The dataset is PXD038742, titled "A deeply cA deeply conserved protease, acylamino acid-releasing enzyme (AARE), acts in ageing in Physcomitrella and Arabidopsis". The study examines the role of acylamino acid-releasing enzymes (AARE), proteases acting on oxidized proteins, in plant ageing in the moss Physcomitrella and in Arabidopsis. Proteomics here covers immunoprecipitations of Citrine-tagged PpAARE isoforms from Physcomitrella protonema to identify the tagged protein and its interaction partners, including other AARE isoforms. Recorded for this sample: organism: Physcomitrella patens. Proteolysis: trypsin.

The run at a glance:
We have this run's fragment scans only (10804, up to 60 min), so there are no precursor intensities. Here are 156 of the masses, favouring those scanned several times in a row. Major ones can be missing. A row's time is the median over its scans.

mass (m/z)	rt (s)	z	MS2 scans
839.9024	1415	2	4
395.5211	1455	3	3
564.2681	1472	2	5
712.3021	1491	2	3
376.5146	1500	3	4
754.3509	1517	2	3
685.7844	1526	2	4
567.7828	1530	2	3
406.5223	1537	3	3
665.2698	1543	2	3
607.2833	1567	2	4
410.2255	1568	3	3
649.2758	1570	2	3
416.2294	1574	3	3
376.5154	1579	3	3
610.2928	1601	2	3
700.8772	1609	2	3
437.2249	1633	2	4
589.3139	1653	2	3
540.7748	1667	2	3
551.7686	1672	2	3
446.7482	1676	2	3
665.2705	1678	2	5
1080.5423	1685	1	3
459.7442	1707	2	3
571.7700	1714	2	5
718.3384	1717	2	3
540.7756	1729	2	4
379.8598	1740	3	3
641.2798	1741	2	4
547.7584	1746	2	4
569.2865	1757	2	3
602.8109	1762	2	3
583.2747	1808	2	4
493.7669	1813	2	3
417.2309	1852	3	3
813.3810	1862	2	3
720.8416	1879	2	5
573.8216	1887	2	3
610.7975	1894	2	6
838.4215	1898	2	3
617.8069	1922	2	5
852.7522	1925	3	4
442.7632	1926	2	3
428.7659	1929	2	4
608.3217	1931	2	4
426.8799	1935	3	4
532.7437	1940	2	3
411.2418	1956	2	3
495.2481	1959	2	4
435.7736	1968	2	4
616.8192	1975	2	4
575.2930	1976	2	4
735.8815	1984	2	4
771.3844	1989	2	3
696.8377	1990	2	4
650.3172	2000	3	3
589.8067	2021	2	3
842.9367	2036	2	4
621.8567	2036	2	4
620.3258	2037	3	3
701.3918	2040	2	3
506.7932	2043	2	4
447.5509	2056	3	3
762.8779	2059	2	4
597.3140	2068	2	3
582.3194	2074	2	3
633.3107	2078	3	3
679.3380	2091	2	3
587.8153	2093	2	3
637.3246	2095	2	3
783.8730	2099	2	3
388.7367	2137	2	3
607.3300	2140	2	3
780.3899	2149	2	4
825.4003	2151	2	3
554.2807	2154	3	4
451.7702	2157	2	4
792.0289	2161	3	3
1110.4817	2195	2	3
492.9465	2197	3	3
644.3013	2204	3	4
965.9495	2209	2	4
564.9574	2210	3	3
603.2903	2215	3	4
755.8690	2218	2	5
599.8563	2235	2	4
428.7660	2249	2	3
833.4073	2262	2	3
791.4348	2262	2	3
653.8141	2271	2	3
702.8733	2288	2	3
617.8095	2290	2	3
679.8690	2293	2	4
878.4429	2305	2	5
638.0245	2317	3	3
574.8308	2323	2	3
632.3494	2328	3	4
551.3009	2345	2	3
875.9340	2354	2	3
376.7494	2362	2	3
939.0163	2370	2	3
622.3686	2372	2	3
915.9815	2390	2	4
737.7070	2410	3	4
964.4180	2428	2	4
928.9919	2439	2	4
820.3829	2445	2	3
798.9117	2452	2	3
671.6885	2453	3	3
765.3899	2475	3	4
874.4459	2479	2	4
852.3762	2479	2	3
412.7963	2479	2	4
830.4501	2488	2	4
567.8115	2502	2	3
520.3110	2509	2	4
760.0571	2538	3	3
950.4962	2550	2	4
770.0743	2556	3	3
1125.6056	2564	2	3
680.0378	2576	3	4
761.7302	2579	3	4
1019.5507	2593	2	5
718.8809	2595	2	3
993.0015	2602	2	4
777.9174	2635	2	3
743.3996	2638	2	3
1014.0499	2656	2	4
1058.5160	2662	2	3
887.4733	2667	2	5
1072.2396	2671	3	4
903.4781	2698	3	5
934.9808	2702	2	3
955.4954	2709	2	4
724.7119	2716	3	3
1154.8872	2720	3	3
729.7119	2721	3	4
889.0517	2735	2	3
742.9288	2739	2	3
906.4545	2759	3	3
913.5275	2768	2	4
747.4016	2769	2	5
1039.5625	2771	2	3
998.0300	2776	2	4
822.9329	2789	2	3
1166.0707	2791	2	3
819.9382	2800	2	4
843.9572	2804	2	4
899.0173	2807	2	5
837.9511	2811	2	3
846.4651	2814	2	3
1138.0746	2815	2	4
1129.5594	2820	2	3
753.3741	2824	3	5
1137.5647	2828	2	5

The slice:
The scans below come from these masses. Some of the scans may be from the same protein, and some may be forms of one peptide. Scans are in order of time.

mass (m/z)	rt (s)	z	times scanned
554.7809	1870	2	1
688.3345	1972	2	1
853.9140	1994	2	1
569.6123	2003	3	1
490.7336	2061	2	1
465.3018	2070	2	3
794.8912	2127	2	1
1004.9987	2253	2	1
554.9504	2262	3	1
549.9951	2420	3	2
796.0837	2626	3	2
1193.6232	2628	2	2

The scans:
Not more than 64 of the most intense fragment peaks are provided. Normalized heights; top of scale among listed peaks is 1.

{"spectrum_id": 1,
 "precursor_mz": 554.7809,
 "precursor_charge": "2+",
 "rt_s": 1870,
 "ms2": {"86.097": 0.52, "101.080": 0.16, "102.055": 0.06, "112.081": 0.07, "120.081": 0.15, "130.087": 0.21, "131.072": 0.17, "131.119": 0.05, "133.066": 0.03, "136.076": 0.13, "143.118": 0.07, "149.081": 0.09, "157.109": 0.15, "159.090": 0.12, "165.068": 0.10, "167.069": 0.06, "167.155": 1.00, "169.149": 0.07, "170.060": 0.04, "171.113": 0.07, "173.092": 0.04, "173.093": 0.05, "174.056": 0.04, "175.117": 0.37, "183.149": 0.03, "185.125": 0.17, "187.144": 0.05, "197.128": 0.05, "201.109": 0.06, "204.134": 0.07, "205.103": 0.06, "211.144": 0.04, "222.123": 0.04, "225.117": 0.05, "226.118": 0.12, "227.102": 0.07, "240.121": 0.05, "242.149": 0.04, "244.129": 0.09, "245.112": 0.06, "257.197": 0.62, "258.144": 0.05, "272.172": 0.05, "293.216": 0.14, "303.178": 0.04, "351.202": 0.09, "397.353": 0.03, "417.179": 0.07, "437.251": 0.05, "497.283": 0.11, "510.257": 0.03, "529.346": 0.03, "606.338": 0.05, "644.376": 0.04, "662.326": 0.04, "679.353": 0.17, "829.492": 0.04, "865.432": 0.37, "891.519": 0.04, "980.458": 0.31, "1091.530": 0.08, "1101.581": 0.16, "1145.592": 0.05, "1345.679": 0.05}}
Peak labels: 175.117 y1 | 437.251 y3 | 679.353 y5 | 865.432 y6 | 980.458 y7 | 244.129 b2 | 157.109 y1-H2O | 662.326 y5-NH3 | 226.118 b2-H2O | 227.102 b2-NH3 | 136.076 imm Y | 159.090 imm W
Shortlist: {"KDWQNYVR": "near certain"}

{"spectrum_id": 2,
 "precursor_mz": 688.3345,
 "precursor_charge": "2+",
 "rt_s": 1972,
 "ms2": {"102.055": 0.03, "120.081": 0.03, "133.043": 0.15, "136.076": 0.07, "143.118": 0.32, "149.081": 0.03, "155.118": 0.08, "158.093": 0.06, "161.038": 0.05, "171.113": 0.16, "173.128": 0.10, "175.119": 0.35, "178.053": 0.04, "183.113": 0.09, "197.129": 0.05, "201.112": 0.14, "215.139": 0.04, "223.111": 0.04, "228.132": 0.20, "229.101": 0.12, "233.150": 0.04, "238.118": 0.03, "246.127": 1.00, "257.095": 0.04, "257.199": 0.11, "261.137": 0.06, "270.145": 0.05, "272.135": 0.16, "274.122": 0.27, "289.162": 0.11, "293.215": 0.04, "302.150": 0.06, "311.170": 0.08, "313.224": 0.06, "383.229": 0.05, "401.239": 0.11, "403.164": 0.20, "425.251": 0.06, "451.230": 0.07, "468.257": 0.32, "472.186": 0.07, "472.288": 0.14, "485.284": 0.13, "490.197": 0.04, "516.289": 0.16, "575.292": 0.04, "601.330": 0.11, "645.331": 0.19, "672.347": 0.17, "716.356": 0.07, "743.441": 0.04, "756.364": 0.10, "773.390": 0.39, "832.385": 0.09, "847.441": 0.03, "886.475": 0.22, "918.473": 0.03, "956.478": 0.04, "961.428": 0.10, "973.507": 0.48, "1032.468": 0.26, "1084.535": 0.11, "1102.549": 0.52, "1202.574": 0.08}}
Peak labels: 175.119 y1 | 289.162 y2 | 516.289 y4 | 645.331 y5 | 773.390 y6 | 886.475 y7 | 973.507 y8 | 1102.549 y9 | 274.122 b2 | 403.164 b3 | 490.197 b4 | 158.093 y1-NH3 | 272.135 y2-NH3 | 756.364 y6-NH3 | 956.478 y8-NH3 | 1084.535 y9-H2O | 472.186 b4-H2O | 133.043 a1 | 246.127 a2 | 228.132 int NI | 102.055 imm E
Shortlist: {"C[Carbamidomethyl]LESLQENINR": "near certain"}

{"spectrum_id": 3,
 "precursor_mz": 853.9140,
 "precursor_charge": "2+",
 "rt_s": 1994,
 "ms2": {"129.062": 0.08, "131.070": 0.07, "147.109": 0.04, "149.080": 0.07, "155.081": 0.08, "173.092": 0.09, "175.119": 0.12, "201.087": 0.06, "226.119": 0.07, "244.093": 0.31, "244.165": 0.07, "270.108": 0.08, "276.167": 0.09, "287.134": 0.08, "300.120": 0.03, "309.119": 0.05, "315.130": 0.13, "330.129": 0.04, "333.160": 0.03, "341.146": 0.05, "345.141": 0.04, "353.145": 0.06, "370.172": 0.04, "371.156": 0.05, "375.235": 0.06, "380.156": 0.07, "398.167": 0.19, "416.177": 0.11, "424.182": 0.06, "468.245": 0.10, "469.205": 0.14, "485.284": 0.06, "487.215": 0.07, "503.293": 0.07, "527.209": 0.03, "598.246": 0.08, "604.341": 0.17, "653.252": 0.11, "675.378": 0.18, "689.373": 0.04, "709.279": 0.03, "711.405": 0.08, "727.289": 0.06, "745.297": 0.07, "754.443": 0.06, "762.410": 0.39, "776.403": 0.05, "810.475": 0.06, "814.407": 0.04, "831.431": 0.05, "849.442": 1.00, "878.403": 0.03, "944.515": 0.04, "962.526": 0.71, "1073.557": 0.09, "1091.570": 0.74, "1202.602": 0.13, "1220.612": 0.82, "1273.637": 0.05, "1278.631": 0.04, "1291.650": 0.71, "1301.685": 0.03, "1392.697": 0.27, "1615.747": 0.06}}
Peak labels: 175.119 y1 | 276.167 y2 | 375.235 y3 | 503.293 y4 | 604.341 y5 | 675.378 y6 | 762.410 y7 | 849.442 y8 | 962.526 y9 | 1091.570 y10 | 1220.612 y11 | 1291.650 y12 | 1392.697 y13 | 244.093 b3 | 315.130 b4 | 416.177 b5 | 487.215 b6 | 745.297 b8 | 485.284 y4-H2O | 831.431 y8-H2O | 944.515 y9-H2O | 1073.557 y10-H2O | 1202.602 y11-H2O | 1273.637 y12-H2O | 398.167 b5-H2O | 469.205 b6-H2O | 598.246 b7-H2O | 727.289 b8-H2O | 287.134 a4 | 155.081 int AT-H2O | 173.092 int AT | 201.087 int AE | 330.129 int AEE | 345.141 int GDAT
Shortlist: {"AGDATAEELSSATQVTR": "near certain"}

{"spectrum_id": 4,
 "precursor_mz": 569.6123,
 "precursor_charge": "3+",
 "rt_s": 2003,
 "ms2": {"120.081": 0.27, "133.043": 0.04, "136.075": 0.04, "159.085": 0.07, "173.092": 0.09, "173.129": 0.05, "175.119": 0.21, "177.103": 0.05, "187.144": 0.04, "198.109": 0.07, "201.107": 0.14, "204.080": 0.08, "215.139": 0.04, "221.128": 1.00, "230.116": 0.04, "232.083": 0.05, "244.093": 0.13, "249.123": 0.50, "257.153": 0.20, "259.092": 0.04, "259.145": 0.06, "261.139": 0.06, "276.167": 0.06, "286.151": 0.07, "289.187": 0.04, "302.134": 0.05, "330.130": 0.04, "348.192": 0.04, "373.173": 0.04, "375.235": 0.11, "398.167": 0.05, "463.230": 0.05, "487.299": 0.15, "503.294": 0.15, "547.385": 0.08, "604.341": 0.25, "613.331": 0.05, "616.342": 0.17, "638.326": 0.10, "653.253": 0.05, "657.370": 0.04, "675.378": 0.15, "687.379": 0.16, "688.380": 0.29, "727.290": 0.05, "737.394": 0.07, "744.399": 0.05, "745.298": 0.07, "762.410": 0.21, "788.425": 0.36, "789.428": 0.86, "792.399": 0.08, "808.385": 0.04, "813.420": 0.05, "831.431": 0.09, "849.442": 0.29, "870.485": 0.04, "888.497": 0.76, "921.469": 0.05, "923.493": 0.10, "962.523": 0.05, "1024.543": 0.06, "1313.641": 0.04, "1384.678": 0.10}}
The same neutral mass as scan 3, at another charge and at about the same time. Recurring here: that scan's y2, y3, y4, y5, y6, y7, y8 and y9.
Peak labels: 175.119 y1 | 276.167 y2 | 375.235 y3 | 503.294 y4 | 604.341 y5 | 675.378 y6 | 762.410 y7 | 849.442 y8 | 962.523 y9 | 244.093 b3 | 745.298 b8 | 657.370 y6-H2O | 744.399 y7-H2O | 831.431 y8-H2O | 398.167 b5-H2O | 727.290 b8-H2O | 302.134 int TAE | 330.130 int AEE | 373.173 int ATAE
Shortlist: {"AGDATAEELSSATQVTR": "near certain"}
Another precursor seems to contribute: TFVTAEAIQR, 2+, precursor 568.31. Ions: 249.123 b2 | 348.192 b3 | 487.299 y4 | 616.342 y5 | 687.379 y6 | 788.425 y7

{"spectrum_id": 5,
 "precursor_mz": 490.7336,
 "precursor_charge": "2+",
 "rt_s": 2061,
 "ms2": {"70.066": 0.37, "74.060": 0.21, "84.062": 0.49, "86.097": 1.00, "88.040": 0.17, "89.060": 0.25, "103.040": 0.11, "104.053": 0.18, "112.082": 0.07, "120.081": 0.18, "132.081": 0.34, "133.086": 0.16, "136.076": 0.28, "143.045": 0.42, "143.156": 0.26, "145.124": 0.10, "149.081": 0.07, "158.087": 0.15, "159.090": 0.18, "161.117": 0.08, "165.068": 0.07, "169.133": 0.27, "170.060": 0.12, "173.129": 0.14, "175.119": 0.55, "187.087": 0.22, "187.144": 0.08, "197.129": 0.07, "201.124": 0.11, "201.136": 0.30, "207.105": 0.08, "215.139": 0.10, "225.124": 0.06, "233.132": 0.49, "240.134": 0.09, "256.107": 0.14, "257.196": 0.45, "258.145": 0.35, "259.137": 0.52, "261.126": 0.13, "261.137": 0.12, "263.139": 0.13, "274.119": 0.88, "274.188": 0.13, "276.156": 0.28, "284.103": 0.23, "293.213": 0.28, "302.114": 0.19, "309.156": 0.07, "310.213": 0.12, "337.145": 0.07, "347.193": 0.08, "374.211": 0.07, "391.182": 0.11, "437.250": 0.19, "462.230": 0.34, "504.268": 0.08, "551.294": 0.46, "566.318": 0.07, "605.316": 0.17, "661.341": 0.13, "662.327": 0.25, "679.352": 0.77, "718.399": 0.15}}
Relative to scan 1, the neutral mass is about 128.09 Da lighter. Recurring here: that scan's y1, y3 and y5.
Peak labels: 175.119 y1 | 274.188 y2 | 437.250 y3 | 551.294 y4 | 679.352 y5 | 302.114 b2 | 662.327 y5-NH3 | 284.103 b2-H2O | 88.040 a1 | 274.119 a2 | 136.076 imm Y | 159.090 imm W
Shortlist: {"DWQNYVR": "near certain"}

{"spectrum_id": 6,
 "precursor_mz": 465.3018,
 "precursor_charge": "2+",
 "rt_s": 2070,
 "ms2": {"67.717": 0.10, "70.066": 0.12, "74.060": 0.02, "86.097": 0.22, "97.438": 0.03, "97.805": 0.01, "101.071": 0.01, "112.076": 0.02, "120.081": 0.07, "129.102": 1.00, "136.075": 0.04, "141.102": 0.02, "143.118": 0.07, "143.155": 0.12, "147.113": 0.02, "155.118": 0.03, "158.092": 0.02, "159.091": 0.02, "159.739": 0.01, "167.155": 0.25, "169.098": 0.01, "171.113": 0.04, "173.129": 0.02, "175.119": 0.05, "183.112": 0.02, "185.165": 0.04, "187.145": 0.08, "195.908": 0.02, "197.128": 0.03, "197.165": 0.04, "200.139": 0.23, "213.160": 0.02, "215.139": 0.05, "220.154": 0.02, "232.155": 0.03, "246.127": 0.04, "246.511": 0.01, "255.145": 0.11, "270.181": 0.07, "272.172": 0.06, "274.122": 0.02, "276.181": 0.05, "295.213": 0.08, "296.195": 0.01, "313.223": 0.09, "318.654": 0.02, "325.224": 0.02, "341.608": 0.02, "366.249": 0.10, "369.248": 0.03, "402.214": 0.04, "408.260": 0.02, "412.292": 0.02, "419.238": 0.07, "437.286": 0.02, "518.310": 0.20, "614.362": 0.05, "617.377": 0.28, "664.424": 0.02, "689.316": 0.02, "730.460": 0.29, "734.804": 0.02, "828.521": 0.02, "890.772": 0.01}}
Peak labels: 175.119 y1 | 272.172 y2 | 419.238 y3 | 518.310 y4 | 617.377 y5 | 730.460 y6 | 200.139 b2 | 313.223 b3 | 412.292 b4 | 158.092 y1-NH3 | 255.145 y2-NH3 | 402.214 y3-NH3 | 183.112 b2-NH3 | 295.213 b3-H2O | 296.195 b3-NH3 | 185.165 int LV-CO | 213.160 int LV | 70.066 imm P | 86.097 imm L/I | 120.081 imm F
Shortlist: {"AKLVVFPR": "near certain"}

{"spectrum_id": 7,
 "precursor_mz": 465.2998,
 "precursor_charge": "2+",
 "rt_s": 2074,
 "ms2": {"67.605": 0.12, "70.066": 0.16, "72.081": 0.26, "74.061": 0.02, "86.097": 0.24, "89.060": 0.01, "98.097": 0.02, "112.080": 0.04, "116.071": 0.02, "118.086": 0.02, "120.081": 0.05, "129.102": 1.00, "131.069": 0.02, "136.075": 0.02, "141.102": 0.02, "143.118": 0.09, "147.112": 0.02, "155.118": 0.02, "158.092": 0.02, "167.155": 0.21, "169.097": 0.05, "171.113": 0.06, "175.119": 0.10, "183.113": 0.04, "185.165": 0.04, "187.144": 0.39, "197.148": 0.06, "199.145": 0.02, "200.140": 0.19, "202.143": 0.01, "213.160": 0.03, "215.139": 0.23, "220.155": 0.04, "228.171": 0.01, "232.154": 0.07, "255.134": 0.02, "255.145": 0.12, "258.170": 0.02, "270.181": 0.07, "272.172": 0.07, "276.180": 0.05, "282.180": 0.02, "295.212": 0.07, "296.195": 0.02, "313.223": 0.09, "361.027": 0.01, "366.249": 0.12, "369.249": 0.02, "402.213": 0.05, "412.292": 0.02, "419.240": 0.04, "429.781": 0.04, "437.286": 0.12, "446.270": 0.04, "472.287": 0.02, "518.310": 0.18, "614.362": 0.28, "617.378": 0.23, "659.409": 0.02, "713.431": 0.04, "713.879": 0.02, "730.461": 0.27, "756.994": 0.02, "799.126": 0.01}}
The same precursor as scan 6 and at about the same time. The peaks in common include that scan's b3, b4, y1, y2, y3, y4, y5 and y6.
Peak labels: 175.119 y1 | 272.172 y2 | 419.240 y3 | 518.310 y4 | 617.378 y5 | 730.461 y6 | 429.781 y7++ | 200.140 b2 | 313.223 b3 | 412.292 b4 | 158.092 y1-NH3 | 255.145 y2-NH3 | 402.213 y3-NH3 | 713.431 y6-NH3 | 183.113 b2-NH3 | 295.212 b3-H2O | 296.195 b3-NH3 | 70.066 imm P | 72.081 imm V | 86.097 imm L/I | 120.081 imm F
Shortlist: {"AKLVVFPR": "near certain"}

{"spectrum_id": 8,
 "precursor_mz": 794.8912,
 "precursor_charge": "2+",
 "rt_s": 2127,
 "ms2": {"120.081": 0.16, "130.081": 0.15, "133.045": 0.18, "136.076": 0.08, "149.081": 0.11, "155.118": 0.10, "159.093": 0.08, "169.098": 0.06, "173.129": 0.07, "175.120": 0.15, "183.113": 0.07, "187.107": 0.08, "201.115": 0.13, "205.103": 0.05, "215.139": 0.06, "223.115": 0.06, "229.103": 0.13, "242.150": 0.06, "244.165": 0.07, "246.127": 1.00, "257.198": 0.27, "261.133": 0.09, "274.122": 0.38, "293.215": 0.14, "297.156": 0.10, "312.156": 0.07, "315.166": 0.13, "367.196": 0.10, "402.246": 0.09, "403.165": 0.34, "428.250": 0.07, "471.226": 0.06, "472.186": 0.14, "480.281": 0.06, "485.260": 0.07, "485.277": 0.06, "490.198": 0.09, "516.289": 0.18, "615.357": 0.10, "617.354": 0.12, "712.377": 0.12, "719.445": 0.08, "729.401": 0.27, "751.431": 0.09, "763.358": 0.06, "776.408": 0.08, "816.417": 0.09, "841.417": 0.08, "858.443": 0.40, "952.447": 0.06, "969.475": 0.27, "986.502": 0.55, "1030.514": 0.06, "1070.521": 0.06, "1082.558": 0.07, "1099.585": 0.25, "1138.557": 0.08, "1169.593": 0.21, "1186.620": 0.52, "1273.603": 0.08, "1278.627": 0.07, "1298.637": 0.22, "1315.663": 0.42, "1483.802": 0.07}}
Peak labels: 402.246 y3 | 516.289 y4 | 615.357 y5 | 729.401 y6 | 858.443 y7 | 986.502 y8 | 1099.585 y9 | 1186.620 y10 | 1315.663 y11 | 274.122 b2 | 403.165 b3 | 490.198 b4 | 712.377 y6-NH3 | 841.417 y7-NH3 | 969.475 y8-NH3 | 1082.558 y9-NH3 | 1169.593 y10-NH3 | 1298.637 y11-NH3 | 472.186 b4-H2O | 133.045 a1 | 246.127 a2 | 242.150 int LQ
Shortlist: {"C[Carbamidomethyl]LESLQENVNRLN": "near certain"}

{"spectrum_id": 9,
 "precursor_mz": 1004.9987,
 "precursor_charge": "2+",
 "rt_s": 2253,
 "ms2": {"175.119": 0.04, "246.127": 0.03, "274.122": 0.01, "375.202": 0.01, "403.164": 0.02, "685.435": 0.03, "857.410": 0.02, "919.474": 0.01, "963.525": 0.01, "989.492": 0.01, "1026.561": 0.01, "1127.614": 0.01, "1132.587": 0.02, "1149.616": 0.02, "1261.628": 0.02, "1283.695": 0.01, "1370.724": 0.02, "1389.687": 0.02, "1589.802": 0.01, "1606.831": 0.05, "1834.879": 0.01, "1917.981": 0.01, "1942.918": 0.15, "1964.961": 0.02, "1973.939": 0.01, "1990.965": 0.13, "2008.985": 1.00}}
Relative to scan 8, this peptide measures about 420.21 Da heavier. Recurring here: that scan's b2 and b3. Moved by the same mass: that scan's y6 to 1149.616 (y9 here), y10 to 1606.831 (y13 here).
Peak labels: 175.119 y1 | 1149.616 y9 | 1606.831 y13 | 274.122 b2 | 403.164 b3 | 1834.879 b15 | 919.474 y7-NH3 | 1132.587 y9-NH3 | 1261.628 y10-NH3 | 1389.687 y11-NH3 | 1589.802 y13-NH3 | 246.127 a2 | 2008.985 precursor
Shortlist: {"C[Carbamidomethyl]LESLQENVNRLNTYR": "very likely"}

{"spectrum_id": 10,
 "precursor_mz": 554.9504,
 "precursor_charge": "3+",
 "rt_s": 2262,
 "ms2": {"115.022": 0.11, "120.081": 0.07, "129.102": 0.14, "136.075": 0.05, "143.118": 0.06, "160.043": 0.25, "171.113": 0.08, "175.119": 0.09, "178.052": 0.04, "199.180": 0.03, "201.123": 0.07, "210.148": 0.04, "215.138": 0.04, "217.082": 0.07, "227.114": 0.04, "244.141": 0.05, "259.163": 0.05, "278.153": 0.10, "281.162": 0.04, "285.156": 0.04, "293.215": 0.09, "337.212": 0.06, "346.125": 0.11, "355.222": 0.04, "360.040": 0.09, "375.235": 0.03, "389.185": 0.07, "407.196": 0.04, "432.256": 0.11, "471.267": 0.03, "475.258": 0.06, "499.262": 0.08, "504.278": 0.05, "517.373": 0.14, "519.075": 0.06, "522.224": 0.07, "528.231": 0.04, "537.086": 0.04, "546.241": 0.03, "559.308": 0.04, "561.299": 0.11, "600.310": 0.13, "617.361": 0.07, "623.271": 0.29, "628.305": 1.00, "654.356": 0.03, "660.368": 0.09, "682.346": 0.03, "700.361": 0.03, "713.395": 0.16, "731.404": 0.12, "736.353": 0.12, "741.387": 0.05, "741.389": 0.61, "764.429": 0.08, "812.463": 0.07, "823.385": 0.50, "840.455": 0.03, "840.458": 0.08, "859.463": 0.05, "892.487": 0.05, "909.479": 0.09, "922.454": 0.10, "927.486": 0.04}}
Peak labels: 278.153 y2 | 407.196 y3 | 522.224 y4 | 623.271 y5 | 736.353 y6 | 823.385 y7 | 922.454 y8 | 244.141 b2 | 499.262 b5 | 628.305 b6 | 741.389 b7 | 840.458 b8 | 927.486 b9 | 129.102 y1-H2O | 389.185 y3-H2O | 227.114 b2-NH3 | 909.479 b9-H2O | 471.267 a5 | 600.310 a6 | 713.395 a7 | 812.463 a8 | 201.123 int SI | 215.138 int IT | 217.082 int TD | 346.125 int TDE
Shortlist: {"SRPSAEIVSITDEMK": "near certain"}

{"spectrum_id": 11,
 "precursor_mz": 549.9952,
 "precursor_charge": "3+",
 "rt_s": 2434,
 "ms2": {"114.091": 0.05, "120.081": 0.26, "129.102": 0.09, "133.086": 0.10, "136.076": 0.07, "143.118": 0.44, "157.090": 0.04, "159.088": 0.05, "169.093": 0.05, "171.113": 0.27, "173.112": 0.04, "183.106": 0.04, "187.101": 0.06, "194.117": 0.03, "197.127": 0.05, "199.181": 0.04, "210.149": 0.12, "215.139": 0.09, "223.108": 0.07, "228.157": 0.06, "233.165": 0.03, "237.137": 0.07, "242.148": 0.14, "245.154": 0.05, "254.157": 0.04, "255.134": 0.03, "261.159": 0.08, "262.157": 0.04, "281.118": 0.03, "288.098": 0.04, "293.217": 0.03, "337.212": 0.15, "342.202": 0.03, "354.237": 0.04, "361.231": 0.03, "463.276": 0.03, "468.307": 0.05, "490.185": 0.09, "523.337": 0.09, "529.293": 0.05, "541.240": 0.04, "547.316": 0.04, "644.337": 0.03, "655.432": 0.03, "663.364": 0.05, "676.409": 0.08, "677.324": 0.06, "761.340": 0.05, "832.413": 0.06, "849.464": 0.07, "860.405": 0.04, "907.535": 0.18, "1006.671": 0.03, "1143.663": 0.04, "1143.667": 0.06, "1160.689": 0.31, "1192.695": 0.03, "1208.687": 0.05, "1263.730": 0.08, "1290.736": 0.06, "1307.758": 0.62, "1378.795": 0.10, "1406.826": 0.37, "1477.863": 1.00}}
Peak labels: 215.139 y2 | 907.535 y9 | 1160.689 y11 | 1307.758 y12 | 1406.826 y13 | 1477.863 y14 | 171.113 b2 | 242.148 b3 | 197.127 y2-H2O | 1143.663 y11-NH3 | 1290.736 y12-NH3 | 143.118 a2 | 120.081 imm F
Shortlist: {"AVAVFPRPTAGPLRPV": "likely"}

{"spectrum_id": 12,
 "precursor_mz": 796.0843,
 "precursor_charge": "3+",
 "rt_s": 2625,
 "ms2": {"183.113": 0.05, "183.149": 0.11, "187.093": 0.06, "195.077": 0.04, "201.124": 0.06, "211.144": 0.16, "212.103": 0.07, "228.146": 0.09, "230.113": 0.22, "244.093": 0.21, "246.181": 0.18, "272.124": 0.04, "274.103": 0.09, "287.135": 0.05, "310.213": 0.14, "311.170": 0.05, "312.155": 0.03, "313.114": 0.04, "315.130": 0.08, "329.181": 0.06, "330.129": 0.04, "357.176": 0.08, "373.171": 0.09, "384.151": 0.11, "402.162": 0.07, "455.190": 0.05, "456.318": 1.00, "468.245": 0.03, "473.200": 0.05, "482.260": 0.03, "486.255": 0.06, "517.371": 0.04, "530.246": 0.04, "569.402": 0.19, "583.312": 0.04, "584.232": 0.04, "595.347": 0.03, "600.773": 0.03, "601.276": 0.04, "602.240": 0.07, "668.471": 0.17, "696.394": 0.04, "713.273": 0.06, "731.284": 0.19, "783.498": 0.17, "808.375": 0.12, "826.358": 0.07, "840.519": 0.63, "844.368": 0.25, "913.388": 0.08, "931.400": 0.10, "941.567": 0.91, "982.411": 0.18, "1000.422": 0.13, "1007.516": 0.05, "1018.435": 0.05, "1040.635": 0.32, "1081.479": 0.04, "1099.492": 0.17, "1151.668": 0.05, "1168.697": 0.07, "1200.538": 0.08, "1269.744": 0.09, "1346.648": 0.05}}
Peak labels: 246.181 y2 | 456.318 y4 | 569.402 y5 | 668.471 y6 | 783.498 y7 | 840.519 y8 | 941.567 y9 | 1040.635 y10 | 1168.697 y11 | 1269.744 y12 | 244.093 b3 | 315.130 b4 | 402.162 b5 | 473.200 b6 | 602.240 b7 | 731.284 b8 | 844.368 b9 | 931.400 b10 | 1018.435 b11 | 1151.668 y11-NH3 | 384.151 b5-H2O | 455.190 b6-H2O | 584.232 b7-H2O | 713.273 b8-H2O | 826.358 b9-H2O | 913.388 b10-H2O | 1000.422 b11-H2O | 1099.492 b12-H2O | 1200.538 b13-H2O | 287.135 a4 | 183.113 int LS-H2O | 183.149 int LP-CO | 201.124 int LS | 211.144 int LP | 212.103 int TQ-H2O | 230.113 int TQ | 272.124 int GDV | 274.103 int DAS | 310.213 int VLP | 311.170 int VTQ-H2O | 329.181 int VTQ | 330.129 int AEE | 373.171 int VTGD
Shortlist: {"AGDASAEELSSVTQVTGDVLPIVK": "near certain"}

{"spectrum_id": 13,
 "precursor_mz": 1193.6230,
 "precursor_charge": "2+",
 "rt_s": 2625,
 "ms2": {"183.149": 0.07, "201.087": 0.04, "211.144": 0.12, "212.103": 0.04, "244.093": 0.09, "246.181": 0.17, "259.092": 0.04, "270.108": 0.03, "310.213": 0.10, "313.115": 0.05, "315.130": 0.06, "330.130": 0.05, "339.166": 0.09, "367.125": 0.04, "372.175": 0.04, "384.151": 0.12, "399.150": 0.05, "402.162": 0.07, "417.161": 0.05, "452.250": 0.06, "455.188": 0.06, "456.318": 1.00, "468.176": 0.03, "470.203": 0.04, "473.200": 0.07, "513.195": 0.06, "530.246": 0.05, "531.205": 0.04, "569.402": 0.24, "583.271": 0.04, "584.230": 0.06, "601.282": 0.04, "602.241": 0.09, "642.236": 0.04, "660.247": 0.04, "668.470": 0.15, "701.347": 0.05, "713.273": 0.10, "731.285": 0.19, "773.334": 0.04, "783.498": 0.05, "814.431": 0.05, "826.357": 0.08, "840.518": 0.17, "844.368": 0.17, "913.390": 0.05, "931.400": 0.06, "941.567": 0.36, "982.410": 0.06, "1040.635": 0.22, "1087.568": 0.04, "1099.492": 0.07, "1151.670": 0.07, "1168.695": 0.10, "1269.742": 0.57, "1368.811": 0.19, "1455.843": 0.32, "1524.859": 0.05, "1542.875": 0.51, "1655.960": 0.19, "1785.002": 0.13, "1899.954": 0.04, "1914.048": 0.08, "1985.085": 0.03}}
Same neutral mass as scan 12, at another charge and at about the same time. Recurring here: scan 12's y5, y6, y7, y8, y9, y10, y11 and y12.
Peak labels: 246.181 y2 | 456.318 y4 | 569.402 y5 | 668.470 y6 | 783.498 y7 | 840.518 y8 | 941.567 y9 | 1040.635 y10 | 1168.695 y11 | 1269.742 y12 | 1368.811 y13 | 1455.843 y14 | 1542.875 y15 | 1655.960 y16 | 1785.002 y17 | 1914.048 y18 | 1985.085 y19 | 244.093 b3 | 315.130 b4 | 402.162 b5 | 473.200 b6 | 602.241 b7 | 731.285 b8 | 844.368 b9 | 931.400 b10 | 1151.670 y11-NH3 | 1524.859 y15-H2O | 384.151 b5-H2O | 455.188 b6-H2O | 584.230 b7-H2O | 713.273 b8-H2O | 826.357 b9-H2O | 913.390 b10-H2O | 1099.492 b12-H2O | 183.149 int LP-CO | 201.087 int AE | 211.144 int LP | 259.092 int EE | 310.213 int VLP | 330.130 int AEE | 372.175 int EEL | 417.161 int SAEE
Shortlist: {"AGDASAEELSSVTQVTGDVLPIVK": "near certain"}

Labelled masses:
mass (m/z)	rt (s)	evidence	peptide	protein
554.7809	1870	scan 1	KDWQNYVR	60S ribosomal protein L13 (A0A7I4AIT0)
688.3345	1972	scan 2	C[Carbamidomethyl]LESLQENINR	a variant or close relative of 60S ribosomal protein L13 (A0A7I4AIT0)
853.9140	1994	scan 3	AGDATAEELSSATQVTR	a variant or close relative of 60S ribosomal protein L13 (A0A7I4AIT0)
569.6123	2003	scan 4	AGDATAEELSSATQVTR	a variant or close relative of 60S ribosomal protein L13 (A0A7I4AIT0)
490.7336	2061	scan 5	DWQNYVR	60S ribosomal protein L13 (A0A7I4AIT0)
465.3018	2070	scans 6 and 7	AKLVVFPR	60S ribosomal protein L13 (A0A7I4AIT0)
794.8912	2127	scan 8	C[Carbamidomethyl]LESLQENVNRLN	60S ribosomal protein L13 (A0A7I4AIT0)
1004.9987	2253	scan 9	C[Carbamidomethyl]LESLQENVNRLNTYR	a variant or close relative of 60S ribosomal protein L13 (A0A7I4AIT0)
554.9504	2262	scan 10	SRPSAEIVSITDEMK	60S ribosomal protein L13 (A0A7I4AIT0)
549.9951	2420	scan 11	AVAVFPRPTAGPLRPV (uncertain)	60S ribosomal protein L13 (A0A7I4AIT0), if the peptide is right
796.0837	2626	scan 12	AGDASAEELSSVTQVTGDVLPIVK	60S ribosomal protein L13 (A0A7I4AIT0)
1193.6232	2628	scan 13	AGDASAEELSSVTQVTGDVLPIVK	60S ribosomal protein L13 (A0A7I4AIT0)

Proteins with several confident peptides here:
- Scans 1, 2, 3, 4, 5, 6, 7, 8, 9, 10, 12 and 13: 9 peptides of 60S ribosomal protein L13 (LOC112290386, A0A7I4AIT0, Physcomitrium patens) or of its close relatives. Scan 11 may belong here too.